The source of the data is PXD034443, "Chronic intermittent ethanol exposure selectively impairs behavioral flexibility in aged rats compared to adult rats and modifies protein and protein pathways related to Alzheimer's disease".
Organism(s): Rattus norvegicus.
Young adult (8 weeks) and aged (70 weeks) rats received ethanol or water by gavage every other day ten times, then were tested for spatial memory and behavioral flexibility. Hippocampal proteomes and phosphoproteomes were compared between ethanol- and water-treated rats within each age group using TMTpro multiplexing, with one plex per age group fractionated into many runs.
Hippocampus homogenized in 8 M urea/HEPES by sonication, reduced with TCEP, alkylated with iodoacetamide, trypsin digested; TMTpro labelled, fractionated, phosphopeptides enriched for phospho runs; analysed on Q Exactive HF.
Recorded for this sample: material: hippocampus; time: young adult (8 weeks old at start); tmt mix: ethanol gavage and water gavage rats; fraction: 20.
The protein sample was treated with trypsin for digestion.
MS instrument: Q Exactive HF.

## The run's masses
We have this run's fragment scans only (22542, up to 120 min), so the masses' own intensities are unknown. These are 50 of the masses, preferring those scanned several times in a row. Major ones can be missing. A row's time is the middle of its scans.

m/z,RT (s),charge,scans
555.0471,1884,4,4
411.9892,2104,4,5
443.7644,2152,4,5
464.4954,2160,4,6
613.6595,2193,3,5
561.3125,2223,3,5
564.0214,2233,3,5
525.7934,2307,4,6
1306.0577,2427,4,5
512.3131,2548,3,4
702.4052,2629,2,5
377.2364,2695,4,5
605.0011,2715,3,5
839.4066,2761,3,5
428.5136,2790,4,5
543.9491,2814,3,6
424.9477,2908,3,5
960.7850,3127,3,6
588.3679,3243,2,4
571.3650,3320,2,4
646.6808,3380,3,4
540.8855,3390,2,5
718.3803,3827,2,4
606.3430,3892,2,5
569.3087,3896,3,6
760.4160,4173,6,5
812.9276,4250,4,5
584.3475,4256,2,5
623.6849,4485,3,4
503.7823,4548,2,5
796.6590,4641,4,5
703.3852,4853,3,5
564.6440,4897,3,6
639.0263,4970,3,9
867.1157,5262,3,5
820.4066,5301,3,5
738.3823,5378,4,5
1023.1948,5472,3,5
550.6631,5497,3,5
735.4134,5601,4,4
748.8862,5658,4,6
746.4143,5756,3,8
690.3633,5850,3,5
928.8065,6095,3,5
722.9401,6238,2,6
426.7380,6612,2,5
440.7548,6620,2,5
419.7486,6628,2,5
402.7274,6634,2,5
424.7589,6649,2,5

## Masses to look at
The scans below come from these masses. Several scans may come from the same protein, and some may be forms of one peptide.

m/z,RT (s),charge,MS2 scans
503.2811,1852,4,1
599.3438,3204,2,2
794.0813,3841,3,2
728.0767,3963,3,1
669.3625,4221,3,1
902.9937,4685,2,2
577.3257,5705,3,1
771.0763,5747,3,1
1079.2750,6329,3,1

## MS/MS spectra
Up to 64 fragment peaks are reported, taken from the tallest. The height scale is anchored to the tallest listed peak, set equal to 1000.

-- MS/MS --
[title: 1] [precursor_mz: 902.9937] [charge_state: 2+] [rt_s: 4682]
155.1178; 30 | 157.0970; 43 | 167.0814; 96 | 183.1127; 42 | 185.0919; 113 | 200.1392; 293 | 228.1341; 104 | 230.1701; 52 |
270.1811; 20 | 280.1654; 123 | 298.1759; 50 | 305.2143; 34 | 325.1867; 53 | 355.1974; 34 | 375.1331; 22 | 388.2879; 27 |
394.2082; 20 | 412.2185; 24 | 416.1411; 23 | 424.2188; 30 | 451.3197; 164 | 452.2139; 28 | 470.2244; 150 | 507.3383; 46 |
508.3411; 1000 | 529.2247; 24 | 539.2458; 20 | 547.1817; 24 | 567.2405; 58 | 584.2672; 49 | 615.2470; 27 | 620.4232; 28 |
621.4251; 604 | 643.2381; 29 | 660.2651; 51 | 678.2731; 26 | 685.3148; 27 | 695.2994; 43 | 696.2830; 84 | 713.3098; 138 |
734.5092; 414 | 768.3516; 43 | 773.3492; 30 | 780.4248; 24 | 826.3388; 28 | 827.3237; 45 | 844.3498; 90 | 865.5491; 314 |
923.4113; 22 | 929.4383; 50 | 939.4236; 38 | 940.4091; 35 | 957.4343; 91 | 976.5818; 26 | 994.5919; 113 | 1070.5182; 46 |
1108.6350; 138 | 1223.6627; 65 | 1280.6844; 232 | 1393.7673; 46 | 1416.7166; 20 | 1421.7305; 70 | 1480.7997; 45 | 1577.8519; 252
Match: NLPSLGDNEMLIGK[+304.2071] [very high]
From: Solute carrier family 7, member 14 (Slc7a14, D3ZSU3)
Matched peaks: y1 +K[+304.2071] at 451.3197 | y2 +G at 508.3411 | y3 +I at 621.4251 | y4 +L at 734.5092 | y5 +M at 865.5491 | y6 +E at 994.5919 | y7 +N at 1108.6350 | y8 +D at 1223.6627 | y9 +G at 1280.6844 | y10 +L at 1393.7673 | y11 +S at 1480.7997 | y12 +P at 1577.8519 | b2 +NL at 228.1341 | b3 +P at 325.1867 | b4 +S at 412.2185 | y6-H2O at 976.5818 | y12-H2O 2+ at 780.4248 | b4-H2O at 394.2082 | b9-NH3 at 923.4113 | a2 at 200.1392 | int PS-CO at 157.0970 | int PS-H2O at 167.0814 | int PS at 185.0919 | int LPS-H2O at 280.1654 | int LPS at 298.1759 | int PSLG at 355.1974 | int NEM at 375.1331 | int GDNE at 416.1411 | int PSLGD at 470.2244 | int PSLGDN at 584.2672 | whole tag at 305.2143

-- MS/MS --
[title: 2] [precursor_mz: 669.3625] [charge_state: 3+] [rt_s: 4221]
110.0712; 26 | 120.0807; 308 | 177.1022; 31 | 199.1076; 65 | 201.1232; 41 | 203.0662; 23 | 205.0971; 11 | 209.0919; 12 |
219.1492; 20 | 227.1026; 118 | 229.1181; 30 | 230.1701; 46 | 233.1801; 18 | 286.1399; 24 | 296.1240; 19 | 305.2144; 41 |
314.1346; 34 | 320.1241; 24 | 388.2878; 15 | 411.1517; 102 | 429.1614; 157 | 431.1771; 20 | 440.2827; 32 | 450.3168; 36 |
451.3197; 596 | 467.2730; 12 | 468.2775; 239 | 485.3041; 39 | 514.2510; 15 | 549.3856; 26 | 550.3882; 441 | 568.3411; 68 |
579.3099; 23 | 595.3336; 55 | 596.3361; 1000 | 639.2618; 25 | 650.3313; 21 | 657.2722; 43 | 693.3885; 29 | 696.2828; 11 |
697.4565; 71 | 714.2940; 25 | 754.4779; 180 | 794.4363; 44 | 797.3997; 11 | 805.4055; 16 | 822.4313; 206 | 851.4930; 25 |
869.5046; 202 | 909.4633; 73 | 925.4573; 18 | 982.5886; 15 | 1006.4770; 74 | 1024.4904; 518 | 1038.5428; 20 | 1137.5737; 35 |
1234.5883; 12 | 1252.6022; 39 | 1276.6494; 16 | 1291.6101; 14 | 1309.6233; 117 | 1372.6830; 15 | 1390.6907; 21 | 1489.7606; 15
Match: [+304.2071]-YQPESDIDGFVK[+304.2071] [very high]
From: Solute carrier family 7, member 14 (Slc7a14, D3ZSU3)
Matched peaks: y1 +K[+304.2071] at 451.3197 | y2 +V at 550.3882 | y3 +F at 697.4565 | y4 +G at 754.4779 | y5 +D at 869.5046 | y6 +I at 982.5886 | b1 +[+304.2071]-Y at 468.2775 | b2 +Q at 596.3361 | b3 +P at 693.3885 | b4 +E at 822.4313 | b5 +S at 909.4633 | b6 +D at 1024.4904 | b7 +I at 1137.5737 | b8 +D at 1252.6022 | b9 +G at 1309.6233 | y5-H2O at 851.4930 | b2-NH3 at 579.3099 | b4-NH3 at 805.4055 | b6-H2O at 1006.4770 | b8-H2O at 1234.5883 | b9-H2O at 1291.6101 | a1 at 440.2827 | a2 at 568.3411 | a4 at 794.4363 | int GF-CO at 177.1022 | int PE-CO at 199.1076 | int DI-CO at 201.1232 | int SD at 203.0662 | int GF at 205.0971 | int PE-H2O at 209.0919 | int PE at 227.1026 | int DI at 229.1181 | int IDG at 286.1399 | int PES-H2O at 296.1240 | int PES at 314.1346 | int DGF at 320.1241 | int PESD at 429.1614 | int SDID at 431.1771 | int PESDID at 657.2722 | imm(F) at 120.0807 | whole tag at 305.2144

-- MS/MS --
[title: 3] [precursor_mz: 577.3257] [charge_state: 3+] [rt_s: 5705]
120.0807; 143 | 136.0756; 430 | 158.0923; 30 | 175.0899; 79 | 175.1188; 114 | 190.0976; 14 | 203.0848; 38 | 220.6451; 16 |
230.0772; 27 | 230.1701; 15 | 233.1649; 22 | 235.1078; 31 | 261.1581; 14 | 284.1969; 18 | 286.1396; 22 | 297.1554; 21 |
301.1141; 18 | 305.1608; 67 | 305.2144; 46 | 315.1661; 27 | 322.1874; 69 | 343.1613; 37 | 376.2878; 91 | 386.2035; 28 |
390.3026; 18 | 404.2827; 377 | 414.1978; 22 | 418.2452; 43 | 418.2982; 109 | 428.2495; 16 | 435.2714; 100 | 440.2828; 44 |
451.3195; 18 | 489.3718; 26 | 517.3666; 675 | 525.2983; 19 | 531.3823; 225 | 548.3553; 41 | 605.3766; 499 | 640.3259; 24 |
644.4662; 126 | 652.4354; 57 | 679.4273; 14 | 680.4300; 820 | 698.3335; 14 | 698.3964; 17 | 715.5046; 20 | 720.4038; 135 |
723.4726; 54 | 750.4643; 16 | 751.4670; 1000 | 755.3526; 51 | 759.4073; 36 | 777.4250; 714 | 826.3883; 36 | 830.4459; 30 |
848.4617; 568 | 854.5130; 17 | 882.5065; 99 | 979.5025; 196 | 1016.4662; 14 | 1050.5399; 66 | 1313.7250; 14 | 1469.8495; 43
Match: [+304.2071]-VIYAMAGDGLLFR [very high]
From: Solute carrier family 7, member 14 (Slc7a14, D3ZSU3)
Matched peaks: y1 +R at 175.1188 | y2 +F at 322.1874 | y3 +L at 435.2714 | y4 +L at 548.3553 | y5 +G at 605.3766 | y6 +D at 720.4038 | y7 +G at 777.4250 | y8 +A at 848.4617 | y9 +M at 979.5025 | y10 +A at 1050.5399 | b1 +[+304.2071]-V at 404.2827 | b2 +I at 517.3666 | b3 +Y at 680.4300 | b4 +A at 751.4670 | b5 +M at 882.5065 | y1-NH3 at 158.0923 | y2-NH3 at 305.1608 | y3-NH3 at 418.2452 | y7-H2O at 759.4073 | y8-H2O at 830.4459 | a1 at 376.2878 | a2 at 489.3718 | a3 at 652.4354 | a4 at 723.4726 | a5 at 854.5130 | int AM-CO at 175.0899 | int AM at 203.0848 | int GDG at 230.0772 | int LF-CO at 233.1649 | int YA at 235.1078 | int LF at 261.1581 | int GLL at 284.1969 | int DGL at 286.1396 | int AGDG at 301.1141 | int GDGL at 343.1613 | imm(F) at 120.0807 | imm(Y) at 136.0756 | whole tag at 305.2144

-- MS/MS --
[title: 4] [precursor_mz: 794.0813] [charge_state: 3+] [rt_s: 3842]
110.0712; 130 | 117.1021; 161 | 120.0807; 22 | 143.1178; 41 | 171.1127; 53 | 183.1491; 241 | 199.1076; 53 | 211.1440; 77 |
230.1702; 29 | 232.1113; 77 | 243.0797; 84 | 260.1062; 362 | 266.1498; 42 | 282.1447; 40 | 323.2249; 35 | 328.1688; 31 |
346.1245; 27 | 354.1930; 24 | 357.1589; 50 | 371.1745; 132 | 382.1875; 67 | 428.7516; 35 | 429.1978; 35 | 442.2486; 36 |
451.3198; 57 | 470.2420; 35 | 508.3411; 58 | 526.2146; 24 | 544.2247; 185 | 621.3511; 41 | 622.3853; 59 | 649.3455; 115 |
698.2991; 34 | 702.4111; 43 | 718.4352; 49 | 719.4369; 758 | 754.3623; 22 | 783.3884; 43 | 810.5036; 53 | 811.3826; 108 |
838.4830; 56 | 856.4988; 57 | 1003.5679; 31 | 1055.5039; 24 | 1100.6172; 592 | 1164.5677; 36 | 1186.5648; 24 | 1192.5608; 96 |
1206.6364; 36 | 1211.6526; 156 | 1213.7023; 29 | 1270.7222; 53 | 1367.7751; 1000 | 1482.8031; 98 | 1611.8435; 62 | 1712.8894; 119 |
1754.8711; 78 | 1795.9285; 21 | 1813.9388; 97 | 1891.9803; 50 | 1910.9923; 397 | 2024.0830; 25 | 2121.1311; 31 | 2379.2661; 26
Match: VC[+57.0215]PLPTTEDPGLPFHPNGK[+304.2071] [very high]
From: LanC-like protein 2 (Lancl2, F7EU69)
Matched peaks: y1 +K[+304.2071] at 451.3198 | y2 +G at 508.3411 | y3 +N at 622.3853 | y4 +P at 719.4369 | y5 +H at 856.4988 | y5 2+ at 428.7516 | y6 +F at 1003.5679 | y7 +P at 1100.6172 | y8 +L at 1213.7023 | y9 +G at 1270.7222 | y10 +P at 1367.7751 | y11 +D at 1482.8031 | y12 +E at 1611.8435 | y13 +T at 1712.8894 | y14 +T at 1813.9388 | y15 +P at 1910.9923 | y16 +L at 2024.0830 | y17 +P at 2121.1311 | b2 +VC[+57.0215] at 260.1062 | b3 +P at 357.1589 | b4 +L at 470.2420 | y4-NH3 at 702.4111 | y14-H2O at 1795.9285 | a2 at 232.1113 | a4 at 442.2486 | int GL-CO at 143.1178 | int GL at 171.1127 | int PL-CO at 183.1491 | int PT at 199.1076 | int PL at 211.1440 | int TED at 346.1245 | int C[+57.0215]PL at 371.1745 | int PFH at 382.1875 | int PTTE at 429.1978 | int PTTED at 544.2247 | int PGLPFH at 649.3455 | imm(H) at 110.0712 | imm(F) at 120.0807

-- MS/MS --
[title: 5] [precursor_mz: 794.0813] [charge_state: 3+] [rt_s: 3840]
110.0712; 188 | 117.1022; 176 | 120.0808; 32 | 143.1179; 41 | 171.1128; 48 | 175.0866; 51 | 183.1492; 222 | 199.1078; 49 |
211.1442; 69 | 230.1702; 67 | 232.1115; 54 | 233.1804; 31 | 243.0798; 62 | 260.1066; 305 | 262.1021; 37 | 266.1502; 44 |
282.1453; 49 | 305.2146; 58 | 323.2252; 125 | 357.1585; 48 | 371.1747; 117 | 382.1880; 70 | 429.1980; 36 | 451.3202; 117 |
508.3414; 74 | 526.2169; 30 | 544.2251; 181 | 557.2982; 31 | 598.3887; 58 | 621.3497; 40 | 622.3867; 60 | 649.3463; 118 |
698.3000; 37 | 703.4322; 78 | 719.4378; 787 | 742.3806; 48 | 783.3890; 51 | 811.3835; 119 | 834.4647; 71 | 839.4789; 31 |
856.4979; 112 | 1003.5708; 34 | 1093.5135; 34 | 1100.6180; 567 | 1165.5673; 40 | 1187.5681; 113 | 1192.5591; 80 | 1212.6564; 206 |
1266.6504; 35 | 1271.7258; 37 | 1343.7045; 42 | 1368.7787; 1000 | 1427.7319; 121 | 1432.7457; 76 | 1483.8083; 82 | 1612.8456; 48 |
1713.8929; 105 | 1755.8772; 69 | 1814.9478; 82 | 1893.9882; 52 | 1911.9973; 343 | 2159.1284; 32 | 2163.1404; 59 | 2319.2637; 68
The same precursor as scan 4 and at about the same time. Shared peaks include that scan's b3, y1, y2, y3, y4, y5, y6 and y7.
Match: VC[+57.0215]PLPTTEDPGLPFHPNGK[+304.2071] [very high]
From: LanC-like protein 2 (Lancl2, F7EU69)
Matched peaks: y1 +K[+304.2071] at 451.3202 | y2 +G at 508.3414 | y3 +N at 622.3867 | y4 +P at 719.4378 | y5 +H at 856.4979 | y6 +F at 1003.5708 | y7 +P at 1100.6180 | b2 +VC[+57.0215] at 260.1066 | b3 +P at 357.1585 | a2 at 232.1115 | int C[+57.0215]PL at 371.1747 | int PFH at 382.1880 | int PTTE at 429.1980 | int PTTED at 544.2251 | int PGLPFH at 649.3463 | imm(H) at 110.0712 | imm(F) at 120.0808 | whole tag at 305.2146

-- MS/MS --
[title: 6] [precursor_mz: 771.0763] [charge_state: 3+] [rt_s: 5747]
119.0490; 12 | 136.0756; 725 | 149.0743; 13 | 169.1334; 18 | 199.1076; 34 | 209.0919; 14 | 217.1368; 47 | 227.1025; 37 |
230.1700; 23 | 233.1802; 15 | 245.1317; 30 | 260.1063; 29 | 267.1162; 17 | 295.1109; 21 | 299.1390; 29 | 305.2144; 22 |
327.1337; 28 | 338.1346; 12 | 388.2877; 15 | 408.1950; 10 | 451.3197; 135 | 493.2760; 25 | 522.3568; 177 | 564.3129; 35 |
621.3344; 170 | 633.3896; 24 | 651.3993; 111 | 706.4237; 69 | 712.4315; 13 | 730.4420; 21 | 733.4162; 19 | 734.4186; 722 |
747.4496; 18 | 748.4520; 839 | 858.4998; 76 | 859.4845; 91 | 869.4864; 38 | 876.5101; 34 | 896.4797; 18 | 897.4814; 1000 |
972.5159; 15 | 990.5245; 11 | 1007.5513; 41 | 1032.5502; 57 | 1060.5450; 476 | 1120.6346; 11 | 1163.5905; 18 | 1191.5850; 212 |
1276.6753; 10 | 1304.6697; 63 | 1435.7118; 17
Match: [+304.2071]-GMAGIYYMLMQPEAK[+304.2071] [very high]
From: LanC-like protein 2 (Lancl2, F7EU69)
Matched peaks: y1 +K[+304.2071] at 451.3197 | y2 +A at 522.3568 | y3 +E at 651.3993 | y4 +P at 748.4520 | y5 +Q at 876.5101 | y6 +M at 1007.5513 | y7 +L at 1120.6346 | b2 +[+304.2071]-GM at 493.2760 | b3 +A at 564.3129 | b4 +G at 621.3344 | b5 +I at 734.4186 | b6 +Y at 897.4814 | b7 +Y at 1060.5450 | b8 +M at 1191.5850 | b9 +L at 1304.6697 | b10 +M at 1435.7118 | y3-H2O at 633.3896 | y4-H2O at 730.4420 | y5-H2O at 858.4998 | y5-NH3 at 859.4845 | y6-NH3 at 990.5245 | a5 at 706.4237 | a6 at 869.4864 | a7 at 1032.5502 | a8 at 1163.5905 | a9 at 1276.6753 | int PE-CO at 199.1076 | int PE-H2O at 209.0919 | int ML-CO at 217.1368 | int PE at 227.1025 | int ML at 245.1317 | int MQ at 260.1063 | int YM-CO at 267.1162 | int YM at 295.1109 | int YY-CO at 299.1390 | int YY at 327.1337 | int YML at 408.1950 | imm(Y) at 136.0756 | whole tag at 305.2144

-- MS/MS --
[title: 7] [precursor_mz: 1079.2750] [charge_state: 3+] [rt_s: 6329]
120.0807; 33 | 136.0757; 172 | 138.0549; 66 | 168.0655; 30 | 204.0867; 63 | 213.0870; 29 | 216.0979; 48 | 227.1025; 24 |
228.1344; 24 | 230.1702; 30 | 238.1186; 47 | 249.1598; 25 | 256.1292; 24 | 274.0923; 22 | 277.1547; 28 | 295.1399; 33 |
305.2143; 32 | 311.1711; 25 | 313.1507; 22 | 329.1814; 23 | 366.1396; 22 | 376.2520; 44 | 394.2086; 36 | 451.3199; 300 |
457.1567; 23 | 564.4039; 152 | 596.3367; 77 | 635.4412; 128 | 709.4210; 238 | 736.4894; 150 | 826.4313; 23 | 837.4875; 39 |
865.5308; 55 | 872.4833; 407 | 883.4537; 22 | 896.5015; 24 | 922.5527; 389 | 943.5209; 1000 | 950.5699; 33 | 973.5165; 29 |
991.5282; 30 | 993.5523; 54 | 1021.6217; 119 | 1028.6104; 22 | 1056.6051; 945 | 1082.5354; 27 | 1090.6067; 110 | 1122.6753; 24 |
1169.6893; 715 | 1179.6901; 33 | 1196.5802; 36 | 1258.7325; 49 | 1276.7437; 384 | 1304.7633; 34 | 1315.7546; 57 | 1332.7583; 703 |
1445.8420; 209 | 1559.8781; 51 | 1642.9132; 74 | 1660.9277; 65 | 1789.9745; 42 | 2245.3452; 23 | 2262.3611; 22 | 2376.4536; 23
Match: [+304.2071]-AGYLYALLYLNTEIGPGTVGETAIK[+304.2071] [very high]
From: LanC-like protein 2 (Lancl2, F7EU69)
Matched peaks: y1 +K[+304.2071] at 451.3199 | y2 +I at 564.4039 | y3 +A at 635.4412 | y4 +T at 736.4894 | y5 +E at 865.5308 | y6 +G at 922.5527 | y7 +V at 1021.6217 | y8 +T at 1122.6753 | y9 +G at 1179.6901 | y10 +P at 1276.7437 | y18 2+ at 1090.6067 | b1 +[+304.2071]-A at 376.2520 | b3 +GY at 596.3367 | b4 +L at 709.4210 | b5 +Y at 872.4833 | b6 +A at 943.5209 | b7 +L at 1056.6051 | b8 +L at 1169.6893 | b9 +Y at 1332.7583 | b10 +L at 1445.8420 | b11 +N at 1559.8781 | b12 +T at 1660.9277 | b13 +E at 1789.9745 | y10-H2O at 1258.7325 | y11-H2O at 1315.7546 | b12-H2O at 1642.9132 | a7 at 1028.6104 | a9 at 1304.7633 | int NT at 216.0979 | int LN at 228.1344 | int PGT-H2O at 238.1186 | int YL-CO at 249.1598 | int PGT at 256.1292 | int YL at 277.1547 | int LNT-H2O at 311.1711 | int GPGT at 313.1507 | int LNT at 329.1814 | imm(Y) at 136.0757 | whole tag at 305.2143

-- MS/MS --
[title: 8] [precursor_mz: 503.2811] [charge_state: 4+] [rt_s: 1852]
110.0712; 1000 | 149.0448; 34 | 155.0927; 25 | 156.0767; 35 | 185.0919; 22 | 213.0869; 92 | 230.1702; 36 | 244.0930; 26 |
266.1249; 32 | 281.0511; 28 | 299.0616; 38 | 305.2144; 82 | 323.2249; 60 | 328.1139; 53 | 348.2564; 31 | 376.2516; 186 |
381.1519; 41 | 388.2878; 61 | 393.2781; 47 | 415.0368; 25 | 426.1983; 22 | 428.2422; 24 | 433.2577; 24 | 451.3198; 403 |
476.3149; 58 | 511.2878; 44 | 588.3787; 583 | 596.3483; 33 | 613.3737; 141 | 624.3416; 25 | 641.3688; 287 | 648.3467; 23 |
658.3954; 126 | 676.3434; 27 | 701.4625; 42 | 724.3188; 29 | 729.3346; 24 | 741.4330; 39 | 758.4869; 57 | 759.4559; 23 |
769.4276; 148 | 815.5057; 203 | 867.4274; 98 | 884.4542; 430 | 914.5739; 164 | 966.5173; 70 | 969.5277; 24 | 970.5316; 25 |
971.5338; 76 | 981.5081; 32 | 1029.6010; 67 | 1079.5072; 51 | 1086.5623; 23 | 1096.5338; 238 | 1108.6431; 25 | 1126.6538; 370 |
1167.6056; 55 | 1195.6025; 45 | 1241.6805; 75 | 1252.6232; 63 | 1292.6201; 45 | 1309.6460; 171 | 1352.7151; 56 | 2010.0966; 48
Match: [+304.2071]-AQHQDPDVGGLHK[+304.2071] [very high]
From: DnaJ heat shock protein family (Hsp40) member B2 (Dnajb2, A0A8I6A3U5)
Matched peaks: y1 +K[+304.2071] at 451.3198 | y2 +H at 588.3787 | y3 +L at 701.4625 | y4 +G at 758.4869 | y5 +G at 815.5057 | y6 +V at 914.5739 | y7 +D at 1029.6010 | y8 +P at 1126.6538 | y9 +D at 1241.6805 | b1 +[+304.2071]-A at 376.2516 | b3 +QH at 641.3688 | b4 +Q at 769.4276 | b5 +D at 884.4542 | b6 +P at 981.5081 | b7 +D at 1096.5338 | b8 +V at 1195.6025 | b9 +G at 1252.6232 | b10 +G at 1309.6460 | y8-H2O at 1108.6431 | y10-NH3 at 1352.7151 | b3-NH3 at 624.3416 | b5-NH3 at 867.4274 | b7-NH3 at 1079.5072 | b10-NH3 at 1292.6201 | a1 at 348.2564 | a2 at 476.3149 | a3 at 613.3737 | a4 at 741.4330 | a8 at 1167.6056 | precursor at 2010.0966 | int DP-CO at 185.0919 | int DP at 213.0869 | int QD at 244.0930 | int QH at 266.1249 | int DPD at 328.1139 | int HQD at 381.1519 | int PDVGG at 426.1983 | imm(H) at 110.0712 | whole tag at 305.2144

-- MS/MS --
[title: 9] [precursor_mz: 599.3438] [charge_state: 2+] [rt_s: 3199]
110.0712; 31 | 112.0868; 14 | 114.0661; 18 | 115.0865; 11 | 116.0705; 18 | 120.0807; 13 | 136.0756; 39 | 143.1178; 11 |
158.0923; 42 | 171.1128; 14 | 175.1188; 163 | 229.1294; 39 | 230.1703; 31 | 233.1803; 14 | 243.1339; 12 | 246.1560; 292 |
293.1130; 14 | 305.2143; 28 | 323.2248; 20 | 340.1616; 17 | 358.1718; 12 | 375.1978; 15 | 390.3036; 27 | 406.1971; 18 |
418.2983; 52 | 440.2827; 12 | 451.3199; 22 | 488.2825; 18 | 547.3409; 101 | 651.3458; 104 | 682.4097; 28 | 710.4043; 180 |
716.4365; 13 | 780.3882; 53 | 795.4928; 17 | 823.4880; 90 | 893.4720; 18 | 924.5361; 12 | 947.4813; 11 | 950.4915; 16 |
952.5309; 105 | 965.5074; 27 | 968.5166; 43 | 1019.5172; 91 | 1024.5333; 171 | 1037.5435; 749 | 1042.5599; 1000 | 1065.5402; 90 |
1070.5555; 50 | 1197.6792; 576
Match: [+304.2071]-IEYIEAR [very high]
From: Protein BRICK1 (Brk1, A6IBT1)
Matched peaks: y1 +R at 175.1188 | y2 +A at 246.1560 | y3 +E at 375.1978 | y4 +I at 488.2825 | y5 +Y at 651.3458 | y6 +E at 780.3882 | b1 +[+304.2071]-I at 418.2983 | b2 +E at 547.3409 | b3 +Y at 710.4043 | b4 +I at 823.4880 | b5 +E at 952.5309 | y1-NH3 at 158.0923 | y2-NH3 at 229.1294 | y3-NH3 at 358.1718 | a1 at 390.3036 | a3 at 682.4097 | a4 at 795.4928 | a5 at 924.5361 | precursor at 1197.6792 | int EYI at 406.1971 | imm(R-NH3) at 112.0868 | imm(Y) at 136.0756 | whole tag at 305.2143

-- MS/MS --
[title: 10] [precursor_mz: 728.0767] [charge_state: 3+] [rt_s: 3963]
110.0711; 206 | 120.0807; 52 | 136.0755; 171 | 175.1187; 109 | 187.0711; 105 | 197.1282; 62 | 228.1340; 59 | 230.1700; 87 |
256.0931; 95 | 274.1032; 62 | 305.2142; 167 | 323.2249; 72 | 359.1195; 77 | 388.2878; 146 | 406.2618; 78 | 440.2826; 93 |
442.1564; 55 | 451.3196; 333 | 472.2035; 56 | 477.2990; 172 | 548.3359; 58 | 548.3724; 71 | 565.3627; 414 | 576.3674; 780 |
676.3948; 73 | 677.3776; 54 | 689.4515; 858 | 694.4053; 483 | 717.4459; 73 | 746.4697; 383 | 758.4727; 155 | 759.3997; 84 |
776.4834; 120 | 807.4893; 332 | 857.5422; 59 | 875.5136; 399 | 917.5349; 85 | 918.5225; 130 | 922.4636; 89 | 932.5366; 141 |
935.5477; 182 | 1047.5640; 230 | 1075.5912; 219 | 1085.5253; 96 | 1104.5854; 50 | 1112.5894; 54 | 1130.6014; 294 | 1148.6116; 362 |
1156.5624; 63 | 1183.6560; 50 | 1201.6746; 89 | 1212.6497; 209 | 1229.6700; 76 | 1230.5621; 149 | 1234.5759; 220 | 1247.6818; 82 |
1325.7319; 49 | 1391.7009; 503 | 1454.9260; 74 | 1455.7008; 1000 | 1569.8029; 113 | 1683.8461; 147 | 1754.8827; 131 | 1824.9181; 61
Match: [+304.2071]-TAVLGEGDTVQLENK[+304.2071] [very high]
From: Pirin (Pir, Q5M827)
Matched peaks: y1 +K[+304.2071] at 451.3196 | y2 +N at 565.3627 | y3 +E at 694.4053 | y4 +L at 807.4893 | y5 +Q at 935.5477 | b1 +[+304.2071]-T at 406.2618 | b2 +A at 477.2990 | b3 +V at 576.3674 | b4 +L at 689.4515 | b5 +G at 746.4697 | b6 +E at 875.5136 | b7 +G at 932.5366 | b8 +D at 1047.5640 | b9 +T at 1148.6116 | b10 +V at 1247.6818 | y2-NH3 at 548.3359 | y3-H2O at 676.3948 | y3-NH3 at 677.3776 | y5-H2O at 917.5349 | y5-NH3 at 918.5225 | b9-H2O at 1130.6014 | b10-H2O at 1229.6700 | a3 at 548.3724 | int GE at 187.0711 | int VQ at 228.1340 | int GDT-H2O at 256.0931 | int GDT at 274.1032 | int GEGD at 359.1195 | whole tag at 305.2142

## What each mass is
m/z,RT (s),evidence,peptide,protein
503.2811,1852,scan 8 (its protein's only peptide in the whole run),[+304.2071]-AQHQDPDVGGLHK[+304.2071],Dnajb2 (rests on one peptide)
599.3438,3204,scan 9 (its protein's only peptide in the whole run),[+304.2071]-IEYIEAR,Brk1 (rests on one peptide)
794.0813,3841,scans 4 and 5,VC[+57.0215]PLPTTEDPGLPFHPNGK[+304.2071],Lancl2
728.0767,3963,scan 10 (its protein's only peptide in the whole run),[+304.2071]-TAVLGEGDTVQLENK[+304.2071],Pir (rests on one peptide)
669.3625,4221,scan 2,[+304.2071]-YQPESDIDGFVK[+304.2071],Slc7a14
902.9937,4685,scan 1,NLPSLGDNEMLIGK[+304.2071],Slc7a14
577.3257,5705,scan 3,[+304.2071]-VIYAMAGDGLLFR,Slc7a14
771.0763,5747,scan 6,[+304.2071]-GMAGIYYMLMQPEAK[+304.2071],Lancl2
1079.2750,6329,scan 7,[+304.2071]-AGYLYALLYLNTEIGPGTVGETAIK[+304.2071],Lancl2

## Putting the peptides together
- Scans 1, 2 and 3: 3 peptides of Solute carrier family 7, member 14 (Slc7a14, D3ZSU3). These scans cover residues 360-372, 431-442 and 485-498 of its 771 residues.
- Scans 4, 5, 6 and 7: 3 peptides of LanC-like protein 2 (Lancl2, F7EU69). These scans cover residues 50-68, 221-245 and 285-299 of its 470 residues.